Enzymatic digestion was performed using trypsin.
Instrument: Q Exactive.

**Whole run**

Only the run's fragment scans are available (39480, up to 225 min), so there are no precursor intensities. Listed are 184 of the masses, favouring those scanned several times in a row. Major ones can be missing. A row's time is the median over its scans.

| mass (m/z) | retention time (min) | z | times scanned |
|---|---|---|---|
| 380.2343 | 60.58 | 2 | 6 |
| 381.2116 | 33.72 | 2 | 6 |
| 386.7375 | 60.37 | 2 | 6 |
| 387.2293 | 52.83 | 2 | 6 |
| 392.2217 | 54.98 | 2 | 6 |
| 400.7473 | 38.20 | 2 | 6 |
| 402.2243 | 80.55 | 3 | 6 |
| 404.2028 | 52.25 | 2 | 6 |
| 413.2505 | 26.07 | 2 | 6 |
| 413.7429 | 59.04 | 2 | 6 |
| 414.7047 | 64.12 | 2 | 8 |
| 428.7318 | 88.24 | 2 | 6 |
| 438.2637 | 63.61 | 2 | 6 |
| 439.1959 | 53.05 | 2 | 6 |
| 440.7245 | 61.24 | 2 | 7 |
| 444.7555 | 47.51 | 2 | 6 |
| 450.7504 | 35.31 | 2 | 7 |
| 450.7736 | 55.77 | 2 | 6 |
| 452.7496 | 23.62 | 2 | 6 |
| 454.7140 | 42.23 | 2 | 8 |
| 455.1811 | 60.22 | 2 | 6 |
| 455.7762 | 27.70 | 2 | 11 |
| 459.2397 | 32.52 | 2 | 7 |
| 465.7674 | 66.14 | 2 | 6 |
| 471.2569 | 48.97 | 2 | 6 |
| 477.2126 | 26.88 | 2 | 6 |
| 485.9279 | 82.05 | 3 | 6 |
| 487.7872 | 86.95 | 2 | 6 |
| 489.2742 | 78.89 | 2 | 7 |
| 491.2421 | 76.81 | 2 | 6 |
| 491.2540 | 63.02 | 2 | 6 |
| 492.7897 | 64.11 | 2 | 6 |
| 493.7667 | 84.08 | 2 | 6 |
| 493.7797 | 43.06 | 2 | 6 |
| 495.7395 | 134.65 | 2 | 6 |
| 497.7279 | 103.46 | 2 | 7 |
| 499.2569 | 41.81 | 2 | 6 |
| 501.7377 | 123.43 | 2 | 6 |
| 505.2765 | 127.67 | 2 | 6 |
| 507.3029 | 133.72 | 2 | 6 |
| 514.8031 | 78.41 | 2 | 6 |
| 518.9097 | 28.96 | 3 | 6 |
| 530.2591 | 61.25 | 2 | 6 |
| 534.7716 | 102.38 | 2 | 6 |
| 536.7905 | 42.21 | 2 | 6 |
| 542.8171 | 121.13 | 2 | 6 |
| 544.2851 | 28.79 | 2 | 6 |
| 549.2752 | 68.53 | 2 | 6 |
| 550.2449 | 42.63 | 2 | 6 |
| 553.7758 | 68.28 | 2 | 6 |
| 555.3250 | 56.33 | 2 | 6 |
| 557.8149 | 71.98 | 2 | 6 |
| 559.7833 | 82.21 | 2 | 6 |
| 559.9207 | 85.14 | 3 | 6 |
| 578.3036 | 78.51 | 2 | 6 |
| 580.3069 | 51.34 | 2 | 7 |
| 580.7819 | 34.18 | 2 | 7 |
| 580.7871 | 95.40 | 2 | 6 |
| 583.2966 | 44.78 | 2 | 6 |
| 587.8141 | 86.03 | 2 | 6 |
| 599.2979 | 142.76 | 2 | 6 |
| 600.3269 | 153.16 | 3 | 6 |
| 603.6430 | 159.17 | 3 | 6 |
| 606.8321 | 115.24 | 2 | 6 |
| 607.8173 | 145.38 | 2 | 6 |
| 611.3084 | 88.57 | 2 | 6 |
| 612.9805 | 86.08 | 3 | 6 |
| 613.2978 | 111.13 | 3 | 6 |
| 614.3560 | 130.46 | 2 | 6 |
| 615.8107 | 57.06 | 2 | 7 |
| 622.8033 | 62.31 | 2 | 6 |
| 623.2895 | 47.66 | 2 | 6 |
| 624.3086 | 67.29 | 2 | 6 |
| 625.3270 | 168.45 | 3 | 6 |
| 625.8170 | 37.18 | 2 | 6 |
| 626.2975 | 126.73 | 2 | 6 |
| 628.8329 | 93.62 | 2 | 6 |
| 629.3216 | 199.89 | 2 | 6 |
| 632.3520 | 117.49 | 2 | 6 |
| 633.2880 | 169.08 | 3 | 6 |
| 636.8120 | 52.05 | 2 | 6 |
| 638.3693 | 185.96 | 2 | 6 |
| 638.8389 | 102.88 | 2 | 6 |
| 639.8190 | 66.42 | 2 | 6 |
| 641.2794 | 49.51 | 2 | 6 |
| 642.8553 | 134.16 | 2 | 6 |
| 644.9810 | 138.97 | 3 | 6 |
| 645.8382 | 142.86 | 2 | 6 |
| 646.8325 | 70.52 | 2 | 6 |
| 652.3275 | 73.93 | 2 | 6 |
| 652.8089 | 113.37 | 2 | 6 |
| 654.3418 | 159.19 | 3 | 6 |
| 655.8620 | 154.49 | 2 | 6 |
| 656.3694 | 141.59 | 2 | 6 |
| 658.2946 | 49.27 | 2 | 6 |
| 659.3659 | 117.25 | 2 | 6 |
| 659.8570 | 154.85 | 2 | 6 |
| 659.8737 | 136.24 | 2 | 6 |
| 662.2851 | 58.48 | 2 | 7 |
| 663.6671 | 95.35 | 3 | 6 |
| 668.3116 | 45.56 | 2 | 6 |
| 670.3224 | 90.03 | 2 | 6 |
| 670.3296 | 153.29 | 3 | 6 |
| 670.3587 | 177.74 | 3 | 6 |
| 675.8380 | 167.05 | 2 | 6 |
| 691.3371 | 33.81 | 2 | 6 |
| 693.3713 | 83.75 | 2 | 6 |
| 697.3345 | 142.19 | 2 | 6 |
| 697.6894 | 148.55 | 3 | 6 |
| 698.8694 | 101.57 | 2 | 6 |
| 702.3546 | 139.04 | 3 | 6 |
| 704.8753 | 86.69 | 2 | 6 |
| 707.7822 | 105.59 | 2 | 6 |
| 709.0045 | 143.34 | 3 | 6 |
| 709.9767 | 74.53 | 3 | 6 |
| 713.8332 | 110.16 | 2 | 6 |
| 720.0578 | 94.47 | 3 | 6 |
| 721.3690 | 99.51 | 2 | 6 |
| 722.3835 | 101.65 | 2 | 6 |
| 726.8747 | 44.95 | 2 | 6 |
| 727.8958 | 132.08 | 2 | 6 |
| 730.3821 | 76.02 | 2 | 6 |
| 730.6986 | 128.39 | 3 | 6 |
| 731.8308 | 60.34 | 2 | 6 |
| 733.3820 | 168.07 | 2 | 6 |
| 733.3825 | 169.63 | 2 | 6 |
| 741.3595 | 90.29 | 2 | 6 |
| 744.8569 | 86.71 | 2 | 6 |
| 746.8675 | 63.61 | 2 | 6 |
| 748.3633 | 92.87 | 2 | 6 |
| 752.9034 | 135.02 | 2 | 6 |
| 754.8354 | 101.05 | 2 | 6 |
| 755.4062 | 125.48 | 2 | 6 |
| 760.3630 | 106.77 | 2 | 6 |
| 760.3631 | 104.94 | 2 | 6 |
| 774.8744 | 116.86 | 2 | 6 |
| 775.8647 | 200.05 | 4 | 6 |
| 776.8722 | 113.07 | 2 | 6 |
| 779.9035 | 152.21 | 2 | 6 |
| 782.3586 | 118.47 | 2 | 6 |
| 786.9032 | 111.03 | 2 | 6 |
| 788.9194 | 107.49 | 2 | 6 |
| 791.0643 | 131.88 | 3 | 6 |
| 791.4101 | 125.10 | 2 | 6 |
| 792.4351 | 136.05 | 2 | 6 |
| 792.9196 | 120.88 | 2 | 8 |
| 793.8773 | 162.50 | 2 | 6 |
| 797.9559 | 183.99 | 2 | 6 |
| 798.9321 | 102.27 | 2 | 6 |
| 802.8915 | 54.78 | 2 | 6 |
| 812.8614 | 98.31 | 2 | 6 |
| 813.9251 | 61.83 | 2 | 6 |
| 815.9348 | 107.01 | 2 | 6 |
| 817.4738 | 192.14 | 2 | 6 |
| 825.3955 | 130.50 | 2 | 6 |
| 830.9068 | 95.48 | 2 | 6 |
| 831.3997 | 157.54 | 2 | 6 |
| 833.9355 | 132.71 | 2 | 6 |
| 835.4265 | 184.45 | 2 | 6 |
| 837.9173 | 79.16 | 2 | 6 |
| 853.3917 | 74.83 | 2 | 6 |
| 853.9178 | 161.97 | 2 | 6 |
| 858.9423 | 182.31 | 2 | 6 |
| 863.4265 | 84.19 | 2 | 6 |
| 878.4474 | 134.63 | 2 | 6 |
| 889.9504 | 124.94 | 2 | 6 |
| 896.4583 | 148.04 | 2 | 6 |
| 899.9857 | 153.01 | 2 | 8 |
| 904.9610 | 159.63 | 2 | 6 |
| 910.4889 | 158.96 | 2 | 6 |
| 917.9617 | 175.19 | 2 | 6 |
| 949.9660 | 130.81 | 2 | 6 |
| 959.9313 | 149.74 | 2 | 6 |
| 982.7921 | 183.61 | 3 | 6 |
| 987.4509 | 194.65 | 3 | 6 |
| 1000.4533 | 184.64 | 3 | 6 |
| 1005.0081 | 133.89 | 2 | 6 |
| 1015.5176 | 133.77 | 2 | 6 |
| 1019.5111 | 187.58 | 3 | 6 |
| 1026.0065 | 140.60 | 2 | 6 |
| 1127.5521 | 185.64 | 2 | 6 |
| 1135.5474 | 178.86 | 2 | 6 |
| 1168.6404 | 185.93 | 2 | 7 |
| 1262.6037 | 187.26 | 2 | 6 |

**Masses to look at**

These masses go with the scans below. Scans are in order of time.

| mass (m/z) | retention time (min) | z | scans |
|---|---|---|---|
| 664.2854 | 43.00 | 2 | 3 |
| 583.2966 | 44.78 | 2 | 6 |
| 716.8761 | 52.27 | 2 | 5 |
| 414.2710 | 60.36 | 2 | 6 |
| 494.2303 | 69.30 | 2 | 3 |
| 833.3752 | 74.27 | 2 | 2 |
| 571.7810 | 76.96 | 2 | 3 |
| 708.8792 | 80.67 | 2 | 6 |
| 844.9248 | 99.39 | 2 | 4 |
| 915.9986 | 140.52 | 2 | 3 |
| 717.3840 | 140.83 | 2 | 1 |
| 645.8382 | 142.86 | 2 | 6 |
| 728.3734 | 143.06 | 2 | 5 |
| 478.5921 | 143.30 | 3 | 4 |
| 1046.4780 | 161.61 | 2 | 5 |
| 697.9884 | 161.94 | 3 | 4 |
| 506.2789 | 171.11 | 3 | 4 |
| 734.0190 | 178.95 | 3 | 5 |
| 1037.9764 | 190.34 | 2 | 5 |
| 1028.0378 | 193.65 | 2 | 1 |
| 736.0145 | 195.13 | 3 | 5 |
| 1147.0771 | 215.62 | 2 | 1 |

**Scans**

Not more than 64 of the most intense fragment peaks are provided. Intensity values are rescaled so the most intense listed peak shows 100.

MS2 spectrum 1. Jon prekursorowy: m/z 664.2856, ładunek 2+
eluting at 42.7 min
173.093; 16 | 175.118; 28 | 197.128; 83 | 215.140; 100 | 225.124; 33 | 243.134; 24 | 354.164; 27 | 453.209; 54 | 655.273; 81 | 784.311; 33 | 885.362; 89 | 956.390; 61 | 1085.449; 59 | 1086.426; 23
Identified fragments: y1 +R (175.118); y3 +YD (453.209); y5 +SD (655.273); y6 +E (784.311); y7 +T (885.362); y8 +A (956.390); y9 +E (1085.449); b2 +EL (243.134); b2-H2O (225.124); b3-H2O (354.164); a2 (215.140); int AT (173.093)
Interpretation: ELEATESDYDR
Probability correct: 99%

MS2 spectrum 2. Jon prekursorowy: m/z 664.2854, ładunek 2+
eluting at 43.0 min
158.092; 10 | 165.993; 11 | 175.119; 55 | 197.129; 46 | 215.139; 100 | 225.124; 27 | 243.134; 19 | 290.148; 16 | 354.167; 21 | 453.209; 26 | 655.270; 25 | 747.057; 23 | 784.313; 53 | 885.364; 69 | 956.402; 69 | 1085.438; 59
The same precursor as scan 1 and at about the same time. Recurring here: scan 1's b2, y1, y3, y5, y6, y7, y8 and y9.
Identified fragments: y1 +R (175.119); y2 +D (290.148); y3 +Y (453.209); y5 +SD (655.270); y6 +E (784.313); y7 +T (885.364); y8 +A (956.402); y9 +E (1085.438); b2 +EL (243.134); y1-NH3 (158.092); b2-H2O (225.124); b3-H2O (354.167); a2 (215.139)
Interpretation: ELEATESDYDR
Probability correct: 99%

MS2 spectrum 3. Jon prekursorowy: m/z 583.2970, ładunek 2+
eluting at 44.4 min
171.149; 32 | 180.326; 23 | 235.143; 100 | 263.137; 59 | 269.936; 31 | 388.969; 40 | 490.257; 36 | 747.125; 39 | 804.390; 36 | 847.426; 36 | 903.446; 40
Identified fragments: y7 (804.390); y8 +V (903.446); b2 +VY (263.137); b4 +VQ (490.257); a2 (235.143)
Interpretation: VYVQADEVSR
Probability correct: 90%

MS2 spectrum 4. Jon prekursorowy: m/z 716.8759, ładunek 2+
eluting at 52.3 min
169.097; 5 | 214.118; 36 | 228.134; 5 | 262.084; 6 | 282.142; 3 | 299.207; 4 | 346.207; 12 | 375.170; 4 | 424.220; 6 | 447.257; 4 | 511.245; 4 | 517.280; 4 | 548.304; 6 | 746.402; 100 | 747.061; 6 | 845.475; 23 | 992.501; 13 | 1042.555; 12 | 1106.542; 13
Identified fragments: y4 (346.207); y5 +T (447.257); y6 +T (548.304); y8 +PT (746.402); y9 +V (845.475); y10 +M(ox) (992.501); y11 +N (1106.542); b3 +AAA (214.118); y11-CH4SO (1042.555); b5-NH3 (424.220); int LN (228.134); int NM(ox) (262.084); int LNM(ox) (375.170)
Interpretation: AAALNM(ox)VPTTTGAAK
Probability correct: 99%

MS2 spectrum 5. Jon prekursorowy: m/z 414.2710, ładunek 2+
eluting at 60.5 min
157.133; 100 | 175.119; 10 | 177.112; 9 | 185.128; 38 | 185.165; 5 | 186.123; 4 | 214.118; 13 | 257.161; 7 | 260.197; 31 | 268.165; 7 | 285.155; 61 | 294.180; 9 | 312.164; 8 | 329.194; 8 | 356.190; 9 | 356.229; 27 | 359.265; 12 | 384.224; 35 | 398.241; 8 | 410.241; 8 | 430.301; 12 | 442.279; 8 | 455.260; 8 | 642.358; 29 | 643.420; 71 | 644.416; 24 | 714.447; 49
Identified fragments: y2 +IK (260.197); y3 +V (359.265); y4 +A (430.301); y7 +GGV (643.420); y8 +A (714.447); b2 +LA (185.128); b5 +GGV (398.241); a2 (157.133); int GGV (214.118); int AGGV (285.155)
Interpretation: LAGGVAVIK
Probability correct: 85%
Lower-ranked matches: other, 15%

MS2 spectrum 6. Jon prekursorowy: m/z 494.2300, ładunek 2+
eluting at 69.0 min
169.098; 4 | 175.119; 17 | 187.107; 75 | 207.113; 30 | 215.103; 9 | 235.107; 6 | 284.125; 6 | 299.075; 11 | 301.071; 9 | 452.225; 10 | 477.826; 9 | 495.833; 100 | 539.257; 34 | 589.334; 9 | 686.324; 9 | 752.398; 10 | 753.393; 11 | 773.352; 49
Identified fragments: none made
Interpretation: unassigned

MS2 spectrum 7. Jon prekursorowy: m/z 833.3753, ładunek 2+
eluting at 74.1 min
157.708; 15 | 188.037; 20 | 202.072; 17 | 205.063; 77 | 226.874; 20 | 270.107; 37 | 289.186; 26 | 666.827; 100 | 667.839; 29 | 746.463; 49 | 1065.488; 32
Identified fragments: y3 +AAK (289.186); y11 (1065.488); y14++ +PGI (666.827); b2 +GM(ox) (205.063); b3-CH4SO (270.107)
Interpretation: GM(ox)EPGIDEAM(ox)TAAAAAK
Probability correct: 90%

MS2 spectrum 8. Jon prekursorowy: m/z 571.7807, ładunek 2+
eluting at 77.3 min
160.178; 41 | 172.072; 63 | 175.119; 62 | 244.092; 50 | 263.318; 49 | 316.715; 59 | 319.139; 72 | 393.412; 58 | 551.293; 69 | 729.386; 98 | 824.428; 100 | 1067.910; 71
Identified fragments: y1 +R (175.119); y4 +VYN (551.293); y7 +SSV (824.428); b2 +NG (172.072); b3 +F (319.139)
Interpretation: NGFSSVVYNR
Probability correct: 90%

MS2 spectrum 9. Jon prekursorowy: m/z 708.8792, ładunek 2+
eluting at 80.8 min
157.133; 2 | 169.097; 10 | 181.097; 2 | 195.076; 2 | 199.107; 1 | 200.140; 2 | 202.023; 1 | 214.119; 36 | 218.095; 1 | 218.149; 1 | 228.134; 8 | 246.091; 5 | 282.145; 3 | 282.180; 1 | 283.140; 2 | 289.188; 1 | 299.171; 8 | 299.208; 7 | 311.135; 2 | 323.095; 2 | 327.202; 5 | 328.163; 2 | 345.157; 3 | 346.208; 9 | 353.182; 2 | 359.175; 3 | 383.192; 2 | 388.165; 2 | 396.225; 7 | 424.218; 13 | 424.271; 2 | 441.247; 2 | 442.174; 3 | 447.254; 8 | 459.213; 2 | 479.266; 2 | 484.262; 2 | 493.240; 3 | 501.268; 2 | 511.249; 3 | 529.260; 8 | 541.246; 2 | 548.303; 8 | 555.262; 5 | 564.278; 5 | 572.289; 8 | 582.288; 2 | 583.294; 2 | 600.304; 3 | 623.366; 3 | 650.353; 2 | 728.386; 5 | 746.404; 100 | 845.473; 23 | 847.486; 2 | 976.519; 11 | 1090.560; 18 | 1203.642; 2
Relative to scan 4, the neutral mass is about 15.99 Da lighter. Shared peaks include that scan's b3, y4, y5, y6, y8 and y9. Shifted by that mass: scan 4's y10 to 976.519, y11 to 1090.560.
Identified fragments: y2 +AK (218.149); y3 +A (289.188); y4 +G (346.208); y5 +T (447.254); y6 +T (548.303); y8 +PT (746.404); y9 +V (845.473); y10 +M (976.519); y11 +N (1090.560); y12 +L (1203.642); b3 +AAA (214.119); b4 +L (327.202); b5 +N (441.247); b6 +M (572.289); y2-H2O (200.140); y8-H2O (728.386); b5-NH3 (424.218); b6-NH3 (555.262); a4 (299.208); int PT-H2O (181.097); int PT (199.107); int NM-CO (218.095); int LN (228.134); int NM (246.091); int ALN (299.171); int NMV (345.157); int LNM (359.175); int PTTTGA (529.260)
Interpretation: AAALNMVPTTTGAAK
Probability correct: 99%

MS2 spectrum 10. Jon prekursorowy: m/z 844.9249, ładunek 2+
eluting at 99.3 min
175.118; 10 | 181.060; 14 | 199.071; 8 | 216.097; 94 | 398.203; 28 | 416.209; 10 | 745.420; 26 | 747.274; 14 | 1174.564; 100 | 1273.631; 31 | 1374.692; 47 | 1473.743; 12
Identified fragments: y1 +R (175.118); y7 (745.420); y11 (1174.564); y12 +V (1273.631); y13 +T (1374.692); y14 +V (1473.743); b2 +SQ (216.097); b4 +VT (416.209); b2-NH3 (199.071); b4-H2O (398.203)
Interpretation: SQVTVGENEGIESALR
Probability correct: 90%

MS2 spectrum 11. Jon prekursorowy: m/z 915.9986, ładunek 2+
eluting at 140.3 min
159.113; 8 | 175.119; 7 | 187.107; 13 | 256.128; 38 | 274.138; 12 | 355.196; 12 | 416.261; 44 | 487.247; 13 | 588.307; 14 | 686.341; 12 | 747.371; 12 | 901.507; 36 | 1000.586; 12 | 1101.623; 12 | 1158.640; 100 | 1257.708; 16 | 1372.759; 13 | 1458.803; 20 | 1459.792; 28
Identified fragments: y1 +R (175.119); y4 +GIA (416.261); y6 +GD (588.307); y9 +LTV (901.507); y10 +V (1000.586); y11 +T (1101.623); y12 +G (1158.640); y13 +V (1257.708); y15 +SN (1458.803); b2 +SV (187.107); b3 +S (274.138); b3-H2O (256.128); b4-H2O (355.196); a2 (159.113)
Interpretation: SVSVSNVGTVLTVGDGIAR
Probability correct: 99%

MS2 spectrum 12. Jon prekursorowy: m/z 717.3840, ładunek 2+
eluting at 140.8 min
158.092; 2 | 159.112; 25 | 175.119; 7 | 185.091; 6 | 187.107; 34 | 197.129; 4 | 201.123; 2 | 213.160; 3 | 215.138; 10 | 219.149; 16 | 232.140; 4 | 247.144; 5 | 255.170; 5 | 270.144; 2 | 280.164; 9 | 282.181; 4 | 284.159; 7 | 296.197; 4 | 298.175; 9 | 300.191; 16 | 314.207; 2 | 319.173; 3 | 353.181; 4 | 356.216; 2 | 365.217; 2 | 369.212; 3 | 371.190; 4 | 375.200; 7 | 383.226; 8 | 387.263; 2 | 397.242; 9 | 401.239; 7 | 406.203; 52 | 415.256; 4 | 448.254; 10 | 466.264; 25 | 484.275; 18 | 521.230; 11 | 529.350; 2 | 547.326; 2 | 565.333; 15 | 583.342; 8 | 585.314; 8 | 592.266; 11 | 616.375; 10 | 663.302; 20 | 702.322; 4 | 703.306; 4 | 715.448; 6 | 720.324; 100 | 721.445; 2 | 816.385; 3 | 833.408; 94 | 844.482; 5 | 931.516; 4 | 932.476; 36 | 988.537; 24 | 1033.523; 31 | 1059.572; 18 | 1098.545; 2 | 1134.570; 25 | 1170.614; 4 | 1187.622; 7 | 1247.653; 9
Identified fragments: y1 +R (175.119); y9 (833.408); y10 +V (932.476); y11 +T (1033.523); y12 +T (1134.570); y13 +I (1247.653); b2 +SV (187.107); b3 +I (300.191); b4 +T (401.239); y1-NH3 (158.092); y9-NH3 (816.385); b3-H2O (282.181); b4-H2O (383.226); b5-H2O (484.275); b6-H2O (583.342); a2 (159.112); int IT-H2O (197.129); int TV (201.123); int VI (213.160); int IT (215.138); int VIT-H2O (296.197); int VIT (314.207); int VITT (415.256)
Interpretation: SVITTVVGAADSASR
Probability correct: 90%
Likely co-fragmented peptide: FVQAGSEVSALLGR (2+), giving y2 (232.140); b2 (247.144); b3 (375.200); y6 (616.375); y7 (715.448); y8 (844.482); y9 (931.516); y10 (988.537); y11 (1059.572)

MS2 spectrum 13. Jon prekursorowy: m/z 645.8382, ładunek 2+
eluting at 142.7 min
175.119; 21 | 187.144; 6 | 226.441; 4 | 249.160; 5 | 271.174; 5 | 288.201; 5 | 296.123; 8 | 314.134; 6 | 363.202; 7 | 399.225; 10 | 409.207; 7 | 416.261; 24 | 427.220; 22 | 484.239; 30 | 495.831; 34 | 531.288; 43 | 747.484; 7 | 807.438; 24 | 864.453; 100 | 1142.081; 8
Identified fragments: y1 +R (175.119); y2 +L (288.201); y3 +Q (416.261); y4 +D (531.288); y6 +YI (807.438); y7 +G (864.453); b3 +(pyro)-QTT (314.134); b4 +L (427.220); b5 +G (484.239); y2-NH3 (271.174); b3-H2O (296.123); b4-H2O (409.207); a4 (399.225)
Interpretation: (pyro)-QTTLGYIDQLR
Probability correct: 99%

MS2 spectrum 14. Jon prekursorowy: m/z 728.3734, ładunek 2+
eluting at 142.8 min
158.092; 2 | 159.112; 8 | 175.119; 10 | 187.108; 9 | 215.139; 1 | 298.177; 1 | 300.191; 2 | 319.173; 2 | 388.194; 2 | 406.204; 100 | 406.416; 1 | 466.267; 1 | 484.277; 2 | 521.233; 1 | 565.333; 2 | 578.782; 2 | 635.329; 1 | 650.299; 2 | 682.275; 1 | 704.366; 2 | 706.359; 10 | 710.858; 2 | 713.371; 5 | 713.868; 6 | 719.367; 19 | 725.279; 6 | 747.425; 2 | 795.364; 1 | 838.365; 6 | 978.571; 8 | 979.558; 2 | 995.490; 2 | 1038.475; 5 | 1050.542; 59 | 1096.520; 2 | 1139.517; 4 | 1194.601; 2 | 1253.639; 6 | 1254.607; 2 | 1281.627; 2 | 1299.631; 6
Identified fragments: y1 +R (175.119); y12++ (578.782); y13++ +I (635.329); b2 +SV (187.108); b3 +I (300.191); b13 (1194.601); b14 +S (1281.627); y1-NH3 (158.092); y7-NH3 (682.275); y9-NH3 (838.365); y11-NH3 (1038.475); b5-H2O (484.277); a2 (159.112); a14 (1253.639); p-H2O++ (719.367)
Interpretation: SVITTVVGAADSASR, carrying a sodium ion in place of a proton (+21.982 Da) at an undetermined site
Probability correct: 30%
Lower-ranked matches: other, 70%

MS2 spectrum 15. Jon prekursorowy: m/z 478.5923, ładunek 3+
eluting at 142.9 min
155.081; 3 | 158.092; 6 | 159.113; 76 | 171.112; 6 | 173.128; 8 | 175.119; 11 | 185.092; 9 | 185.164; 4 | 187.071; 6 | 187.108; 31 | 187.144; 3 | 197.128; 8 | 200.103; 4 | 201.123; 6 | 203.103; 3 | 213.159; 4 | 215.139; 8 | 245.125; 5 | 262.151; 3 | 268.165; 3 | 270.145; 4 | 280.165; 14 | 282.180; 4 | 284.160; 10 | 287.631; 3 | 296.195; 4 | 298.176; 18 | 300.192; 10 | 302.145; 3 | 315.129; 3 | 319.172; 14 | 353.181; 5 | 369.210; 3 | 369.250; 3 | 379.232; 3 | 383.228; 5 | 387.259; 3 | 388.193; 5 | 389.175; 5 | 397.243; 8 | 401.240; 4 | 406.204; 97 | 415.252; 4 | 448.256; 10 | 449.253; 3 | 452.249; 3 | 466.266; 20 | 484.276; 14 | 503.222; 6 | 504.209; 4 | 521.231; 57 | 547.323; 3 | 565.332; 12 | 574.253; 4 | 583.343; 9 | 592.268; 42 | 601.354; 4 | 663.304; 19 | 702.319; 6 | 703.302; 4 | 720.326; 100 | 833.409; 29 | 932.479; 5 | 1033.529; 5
The same neutral mass as scan 12, in a different charge state, but 2 min later. Shared peaks include that scan's b2, b3, b4, y1, y9, y10 and y11.
Identified fragments: y1 +R (175.119); y2 +S (262.151); y9 (833.409); y10 +V (932.479); y11 +T (1033.529); b2 +SV (187.108); b3 +I (300.192); b4 +T (401.240); b6 +TV (601.354); y1-NH3 (158.092); y2-NH3 (245.125); b3-H2O (282.180); b4-H2O (383.228); b5-H2O (484.276); b6-H2O (583.343); a2 (159.113); int GAA (200.103); int GAAD (315.129); int VITT (415.252)
Interpretation: SVITTVVGAADSASR
Probability correct: 98%

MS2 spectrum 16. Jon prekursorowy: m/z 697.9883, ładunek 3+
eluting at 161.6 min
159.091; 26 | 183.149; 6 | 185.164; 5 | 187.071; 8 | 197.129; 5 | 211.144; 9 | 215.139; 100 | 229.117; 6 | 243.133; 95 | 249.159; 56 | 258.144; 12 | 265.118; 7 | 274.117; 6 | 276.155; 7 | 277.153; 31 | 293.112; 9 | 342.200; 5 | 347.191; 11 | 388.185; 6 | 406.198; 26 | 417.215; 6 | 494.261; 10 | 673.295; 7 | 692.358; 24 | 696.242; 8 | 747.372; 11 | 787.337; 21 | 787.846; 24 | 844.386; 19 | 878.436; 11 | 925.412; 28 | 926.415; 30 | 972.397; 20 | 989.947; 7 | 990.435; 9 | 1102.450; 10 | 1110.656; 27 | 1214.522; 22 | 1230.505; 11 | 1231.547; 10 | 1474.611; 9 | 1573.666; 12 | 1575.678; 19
Identified fragments: y2 +EK (276.155); y3 +A (347.191); y4 +F (494.261); y6 +PT (692.358); y7 +W (878.436); y12++ (673.295); y13 +E (1474.611); y14 +V (1573.666); y14++ (787.337); y16++ +YI (925.412); y17++ +E (989.947); b2 +IE (243.133); b3 +Y (406.198); b11 (1214.522); y2-H2O (258.144); b3-H2O (388.185); a2 (215.139); int VE (229.117); int YI-CO (249.159); int EY-CO (265.118); int YI (277.153); int EY (293.112); int IVE (342.200); int PTFA (417.215); immonium W (159.091); y14++ isotope (787.846)
Interpretation: IEYIVEDGASDWPTFAEK with a sodium ion in place of a proton (+21.982 Da); the site is not settled
Probability correct: 90%

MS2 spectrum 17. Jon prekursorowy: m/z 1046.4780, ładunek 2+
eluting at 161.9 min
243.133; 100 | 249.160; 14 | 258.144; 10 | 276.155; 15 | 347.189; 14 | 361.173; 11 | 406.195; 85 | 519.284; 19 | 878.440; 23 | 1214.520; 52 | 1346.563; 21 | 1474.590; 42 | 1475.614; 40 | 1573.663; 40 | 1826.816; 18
Identified fragments: y2 +EK (276.155); y3 +A (347.189); y7 (878.440); y13 (1474.590); y14 +V (1573.663); b2 +IE (243.133); b3 +Y (406.195); b4 +I (519.284); b11 (1214.520); y2-H2O (258.144)
Interpretation: IEYIVEDGASDWPTFAEK with a sodium ion in place of a proton (+21.982 Da) (unlocalised)
Probability correct: 40%
Lower-ranked matches: other, 60%

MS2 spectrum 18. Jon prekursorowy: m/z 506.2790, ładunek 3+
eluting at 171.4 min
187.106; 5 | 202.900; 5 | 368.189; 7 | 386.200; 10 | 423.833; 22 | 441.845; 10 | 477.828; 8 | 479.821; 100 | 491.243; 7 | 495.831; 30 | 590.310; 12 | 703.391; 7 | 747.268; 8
Identified fragments: y5 (491.243); y6 +V (590.310); y7 +L (703.391); b2 +VS (187.106); b5 +AAG (386.200); b5-H2O (368.189)
Interpretation: VSAAGVVETLVESGAK
Probability correct: 90%

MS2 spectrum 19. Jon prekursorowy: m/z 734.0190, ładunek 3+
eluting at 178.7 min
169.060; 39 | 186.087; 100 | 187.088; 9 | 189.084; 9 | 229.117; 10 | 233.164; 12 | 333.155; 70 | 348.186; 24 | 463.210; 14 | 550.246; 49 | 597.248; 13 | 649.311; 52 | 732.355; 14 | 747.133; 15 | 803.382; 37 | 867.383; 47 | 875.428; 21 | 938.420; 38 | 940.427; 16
Identified fragments: y3 +SNK (348.186); y4 +D (463.210); y5 +S (550.246); y6 +V (649.311); y8 +AM(ox) (867.383); y9 +A (938.420); b2 +GQ (186.087); b3 +F (333.155); y8-CH4SO (803.382); b2-NH3 (169.060); int ST (189.084); int ID (229.117); b2 isotope (187.088)
Interpretation: GQFISTSEIDALAAM(ox)VSDSNK
Probability correct: 90%

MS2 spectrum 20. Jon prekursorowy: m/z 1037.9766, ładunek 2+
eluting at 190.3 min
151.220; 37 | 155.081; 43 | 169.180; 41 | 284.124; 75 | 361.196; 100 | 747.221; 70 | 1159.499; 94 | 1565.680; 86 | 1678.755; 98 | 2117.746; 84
Identified fragments: y2 +WR (361.196); y9 (1159.499); y12 +ENY (1565.680); y13 +L (1678.755); b2 +GP (155.081); b3 +E (284.124)
Interpretation: GPEILENYSSFFSQDWR
Probability correct: 90%

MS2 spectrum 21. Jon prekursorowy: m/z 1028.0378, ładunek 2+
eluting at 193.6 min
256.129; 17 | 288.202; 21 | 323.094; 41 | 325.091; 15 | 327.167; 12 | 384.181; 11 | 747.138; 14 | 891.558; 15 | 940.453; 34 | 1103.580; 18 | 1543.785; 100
Identified fragments: y8 (940.453); y13 (1543.785); b3 +SPA (256.129); b4 +A (327.167); b5 +G (384.181)
Interpretation: SPAAGKPFFLVGSDYVFPR
Probability correct: 90%

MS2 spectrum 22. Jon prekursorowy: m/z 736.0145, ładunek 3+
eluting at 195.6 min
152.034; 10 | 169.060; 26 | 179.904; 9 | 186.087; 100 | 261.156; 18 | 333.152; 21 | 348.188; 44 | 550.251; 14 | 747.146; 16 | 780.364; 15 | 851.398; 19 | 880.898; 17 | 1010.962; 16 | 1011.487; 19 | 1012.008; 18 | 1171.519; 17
Identified fragments: y2 +NK (261.156); y3 +S (348.188); y5 +SD (550.251); y7 +MV (780.364); y8 +A (851.398); y17++ (880.898); y19++ +FI (1010.962); b2 +GQ (186.087); b3 +F (333.152); b11 (1171.519); b2-NH3 (169.060)
Interpretation: GQFISTSEIDALAAMVSDSNK with a sodium ion in place of a proton (+21.982 Da); the site is not settled
Probability correct: 40%
Lower-ranked matches: other, 60%

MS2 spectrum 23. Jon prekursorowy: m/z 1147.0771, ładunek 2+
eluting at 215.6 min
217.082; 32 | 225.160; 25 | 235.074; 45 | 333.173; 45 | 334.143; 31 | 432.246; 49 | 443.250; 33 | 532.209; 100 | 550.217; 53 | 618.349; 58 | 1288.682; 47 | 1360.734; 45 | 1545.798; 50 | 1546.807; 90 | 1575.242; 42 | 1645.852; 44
Identified fragments: y3 +EGK (333.173); y4 +V (432.246); y6 +SV (618.349); b2 +TD (217.082); int TIID (443.250)
Interpretation: TDVSMVVDAAIETIIDSVVEGK as its M+2 isotope
Probability correct: 55%
Lower-ranked matches: other, 45%

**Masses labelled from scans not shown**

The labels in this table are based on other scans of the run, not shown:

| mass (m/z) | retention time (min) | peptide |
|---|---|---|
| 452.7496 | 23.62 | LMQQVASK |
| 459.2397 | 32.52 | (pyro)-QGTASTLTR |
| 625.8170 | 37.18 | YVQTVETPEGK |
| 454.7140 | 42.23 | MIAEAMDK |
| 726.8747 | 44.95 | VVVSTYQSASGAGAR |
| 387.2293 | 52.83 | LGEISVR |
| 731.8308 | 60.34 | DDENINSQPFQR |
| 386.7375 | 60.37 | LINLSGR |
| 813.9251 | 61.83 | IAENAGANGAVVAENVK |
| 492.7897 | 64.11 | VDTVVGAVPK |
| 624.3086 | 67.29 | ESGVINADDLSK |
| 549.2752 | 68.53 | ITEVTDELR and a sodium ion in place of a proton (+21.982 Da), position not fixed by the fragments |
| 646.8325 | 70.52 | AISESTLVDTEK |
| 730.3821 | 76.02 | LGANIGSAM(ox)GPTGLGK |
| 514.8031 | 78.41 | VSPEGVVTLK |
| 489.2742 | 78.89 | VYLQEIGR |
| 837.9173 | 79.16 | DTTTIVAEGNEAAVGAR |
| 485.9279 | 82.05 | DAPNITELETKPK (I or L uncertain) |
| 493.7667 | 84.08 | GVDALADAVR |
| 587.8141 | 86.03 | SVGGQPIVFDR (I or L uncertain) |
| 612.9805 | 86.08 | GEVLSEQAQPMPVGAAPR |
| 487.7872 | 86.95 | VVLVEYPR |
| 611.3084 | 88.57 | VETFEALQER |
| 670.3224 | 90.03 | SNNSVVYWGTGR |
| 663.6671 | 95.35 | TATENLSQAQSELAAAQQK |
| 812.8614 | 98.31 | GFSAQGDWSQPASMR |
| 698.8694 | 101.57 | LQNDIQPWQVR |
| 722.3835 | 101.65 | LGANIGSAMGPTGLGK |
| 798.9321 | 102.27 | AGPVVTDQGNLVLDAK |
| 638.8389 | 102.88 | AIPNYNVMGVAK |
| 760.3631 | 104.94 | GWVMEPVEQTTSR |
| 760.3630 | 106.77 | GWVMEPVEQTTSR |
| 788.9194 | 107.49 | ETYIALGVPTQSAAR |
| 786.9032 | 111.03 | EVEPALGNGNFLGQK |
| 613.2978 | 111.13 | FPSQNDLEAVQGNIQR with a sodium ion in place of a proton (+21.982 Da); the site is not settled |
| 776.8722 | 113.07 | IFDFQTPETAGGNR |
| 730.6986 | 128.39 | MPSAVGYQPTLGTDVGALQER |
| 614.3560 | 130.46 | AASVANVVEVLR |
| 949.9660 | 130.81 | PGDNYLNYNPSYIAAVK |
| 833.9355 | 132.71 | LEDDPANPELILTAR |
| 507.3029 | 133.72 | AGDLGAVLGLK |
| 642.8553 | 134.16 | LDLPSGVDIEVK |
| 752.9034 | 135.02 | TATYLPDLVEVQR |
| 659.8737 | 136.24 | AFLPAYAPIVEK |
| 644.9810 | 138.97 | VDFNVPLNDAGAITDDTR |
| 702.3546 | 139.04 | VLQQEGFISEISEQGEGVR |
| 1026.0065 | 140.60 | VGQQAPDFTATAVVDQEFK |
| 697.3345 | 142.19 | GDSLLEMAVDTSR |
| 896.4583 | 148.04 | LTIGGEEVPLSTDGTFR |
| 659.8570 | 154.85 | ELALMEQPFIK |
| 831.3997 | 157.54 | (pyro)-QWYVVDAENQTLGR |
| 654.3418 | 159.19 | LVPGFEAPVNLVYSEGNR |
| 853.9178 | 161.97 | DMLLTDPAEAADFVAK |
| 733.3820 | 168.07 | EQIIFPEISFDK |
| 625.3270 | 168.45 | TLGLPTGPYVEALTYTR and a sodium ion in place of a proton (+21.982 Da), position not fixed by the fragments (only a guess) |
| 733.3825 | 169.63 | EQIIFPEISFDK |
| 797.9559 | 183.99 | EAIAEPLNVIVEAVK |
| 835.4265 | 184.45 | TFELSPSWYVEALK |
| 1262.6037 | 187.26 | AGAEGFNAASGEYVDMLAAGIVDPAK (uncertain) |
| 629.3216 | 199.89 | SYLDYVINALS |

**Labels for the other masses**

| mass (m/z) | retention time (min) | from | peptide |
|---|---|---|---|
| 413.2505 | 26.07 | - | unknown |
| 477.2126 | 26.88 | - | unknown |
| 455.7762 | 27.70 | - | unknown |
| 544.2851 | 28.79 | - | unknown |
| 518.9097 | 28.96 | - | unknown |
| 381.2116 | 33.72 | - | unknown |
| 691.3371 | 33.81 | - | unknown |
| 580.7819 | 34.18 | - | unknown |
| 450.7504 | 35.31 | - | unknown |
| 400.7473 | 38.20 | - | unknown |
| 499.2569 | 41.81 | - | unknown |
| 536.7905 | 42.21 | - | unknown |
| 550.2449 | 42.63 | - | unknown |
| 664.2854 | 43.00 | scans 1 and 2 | ELEATESDYDR |
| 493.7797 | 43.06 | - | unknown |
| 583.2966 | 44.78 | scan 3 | VYVQADEVSR |
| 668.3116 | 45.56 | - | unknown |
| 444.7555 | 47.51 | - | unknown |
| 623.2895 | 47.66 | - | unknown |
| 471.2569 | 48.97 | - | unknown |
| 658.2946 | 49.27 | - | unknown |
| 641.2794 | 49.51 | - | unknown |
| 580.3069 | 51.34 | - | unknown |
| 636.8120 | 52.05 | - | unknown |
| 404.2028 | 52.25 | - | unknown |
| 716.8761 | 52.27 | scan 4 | AAALNM(ox)VPTTTGAAK |
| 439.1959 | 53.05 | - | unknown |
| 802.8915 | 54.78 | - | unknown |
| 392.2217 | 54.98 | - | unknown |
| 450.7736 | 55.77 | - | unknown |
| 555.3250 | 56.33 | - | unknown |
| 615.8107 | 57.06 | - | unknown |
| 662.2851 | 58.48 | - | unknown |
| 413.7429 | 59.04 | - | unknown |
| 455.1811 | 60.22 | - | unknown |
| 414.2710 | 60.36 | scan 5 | LAGGVAVIK |
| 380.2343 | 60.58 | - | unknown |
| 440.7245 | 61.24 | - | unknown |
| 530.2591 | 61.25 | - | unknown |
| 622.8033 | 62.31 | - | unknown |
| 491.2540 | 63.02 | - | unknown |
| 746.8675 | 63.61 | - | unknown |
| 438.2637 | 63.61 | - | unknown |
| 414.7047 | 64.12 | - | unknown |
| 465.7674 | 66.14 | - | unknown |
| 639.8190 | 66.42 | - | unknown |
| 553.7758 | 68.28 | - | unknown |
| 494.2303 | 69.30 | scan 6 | unknown |
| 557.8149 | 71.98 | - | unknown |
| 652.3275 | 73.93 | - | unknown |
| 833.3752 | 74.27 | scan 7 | GM(ox)EPGIDEAM(ox)TAAAAAK |
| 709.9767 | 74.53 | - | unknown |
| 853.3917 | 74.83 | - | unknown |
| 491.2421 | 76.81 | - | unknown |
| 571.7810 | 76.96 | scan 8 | NGFSSVVYNR |
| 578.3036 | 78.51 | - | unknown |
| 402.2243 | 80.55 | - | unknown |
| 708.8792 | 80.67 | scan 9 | AAALNMVPTTTGAAK |
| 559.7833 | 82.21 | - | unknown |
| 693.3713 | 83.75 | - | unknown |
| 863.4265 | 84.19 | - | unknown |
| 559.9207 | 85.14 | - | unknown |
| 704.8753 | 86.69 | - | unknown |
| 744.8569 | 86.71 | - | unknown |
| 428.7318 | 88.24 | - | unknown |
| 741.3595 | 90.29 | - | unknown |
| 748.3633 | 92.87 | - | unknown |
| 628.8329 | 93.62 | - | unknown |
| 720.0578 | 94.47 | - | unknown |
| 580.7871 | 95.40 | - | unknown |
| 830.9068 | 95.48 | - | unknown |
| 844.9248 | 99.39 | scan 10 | SQVTVGENEGIESALR |
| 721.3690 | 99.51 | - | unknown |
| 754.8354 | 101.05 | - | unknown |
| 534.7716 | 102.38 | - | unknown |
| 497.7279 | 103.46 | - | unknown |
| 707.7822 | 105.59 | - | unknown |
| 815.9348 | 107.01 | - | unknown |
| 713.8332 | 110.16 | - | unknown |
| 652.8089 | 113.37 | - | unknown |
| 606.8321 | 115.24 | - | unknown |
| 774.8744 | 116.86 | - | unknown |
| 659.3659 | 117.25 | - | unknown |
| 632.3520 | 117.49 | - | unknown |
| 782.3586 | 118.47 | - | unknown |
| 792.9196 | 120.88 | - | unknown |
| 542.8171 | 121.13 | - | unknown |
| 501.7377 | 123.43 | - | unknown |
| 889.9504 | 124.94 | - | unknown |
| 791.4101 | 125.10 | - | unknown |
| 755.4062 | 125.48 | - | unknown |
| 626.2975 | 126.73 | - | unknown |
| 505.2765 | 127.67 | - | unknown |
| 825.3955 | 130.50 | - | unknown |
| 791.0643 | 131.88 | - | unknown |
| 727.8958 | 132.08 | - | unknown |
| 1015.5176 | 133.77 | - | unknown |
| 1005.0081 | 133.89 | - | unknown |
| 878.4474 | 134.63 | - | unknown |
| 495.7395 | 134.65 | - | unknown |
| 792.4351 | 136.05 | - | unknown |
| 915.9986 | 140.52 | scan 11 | SVSVSNVGTVLTVGDGIAR |
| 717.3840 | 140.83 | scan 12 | SVITTVVGAADSASR |
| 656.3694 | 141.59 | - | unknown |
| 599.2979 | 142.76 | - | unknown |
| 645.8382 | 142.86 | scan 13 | (pyro)-QTTLGYIDQLR |
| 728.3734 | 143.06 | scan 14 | SVITTVVGAADSASR + a sodium ion in place of a proton (+21.982 Da) (site open) (only a guess) |
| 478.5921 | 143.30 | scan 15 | SVITTVVGAADSASR |
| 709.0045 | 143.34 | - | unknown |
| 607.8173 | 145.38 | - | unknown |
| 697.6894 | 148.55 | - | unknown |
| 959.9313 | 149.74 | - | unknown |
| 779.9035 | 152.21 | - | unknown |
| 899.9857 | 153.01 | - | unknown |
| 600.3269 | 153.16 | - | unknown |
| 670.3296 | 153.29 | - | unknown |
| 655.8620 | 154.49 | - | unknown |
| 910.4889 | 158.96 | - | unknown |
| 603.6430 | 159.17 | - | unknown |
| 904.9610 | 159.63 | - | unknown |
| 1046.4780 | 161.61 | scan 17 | IEYIVEDGASDWPTFAEK and a sodium ion in place of a proton (+21.982 Da), position not fixed by the fragments (only a guess) |
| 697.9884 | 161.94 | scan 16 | IEYIVEDGASDWPTFAEK, carrying a sodium ion in place of a proton (+21.982 Da) at an undetermined site |
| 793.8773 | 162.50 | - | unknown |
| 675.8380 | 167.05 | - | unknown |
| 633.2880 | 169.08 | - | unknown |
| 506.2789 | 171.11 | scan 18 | VSAAGVVETLVESGAK |
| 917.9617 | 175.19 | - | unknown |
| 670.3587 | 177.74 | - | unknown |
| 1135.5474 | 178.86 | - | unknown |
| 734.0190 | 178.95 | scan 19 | GQFISTSEIDALAAM(ox)VSDSNK |
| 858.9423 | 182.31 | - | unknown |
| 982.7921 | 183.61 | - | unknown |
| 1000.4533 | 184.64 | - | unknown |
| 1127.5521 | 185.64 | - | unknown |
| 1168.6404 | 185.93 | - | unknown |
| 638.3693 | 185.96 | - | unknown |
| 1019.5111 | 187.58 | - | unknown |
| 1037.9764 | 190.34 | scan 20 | GPEILENYSSFFSQDWR |
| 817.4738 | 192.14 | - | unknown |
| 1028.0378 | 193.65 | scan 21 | SPAAGKPFFLVGSDYVFPR |
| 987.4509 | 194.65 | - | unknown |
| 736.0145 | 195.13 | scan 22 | GQFISTSEIDALAAMVSDSNK with a sodium ion in place of a proton (+21.982 Da); the site is not settled (only a guess) |
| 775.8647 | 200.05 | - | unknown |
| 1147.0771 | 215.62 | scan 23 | TDVSMVVDAAIETIIDSVVEGK as its M+2 isotope (uncertain) |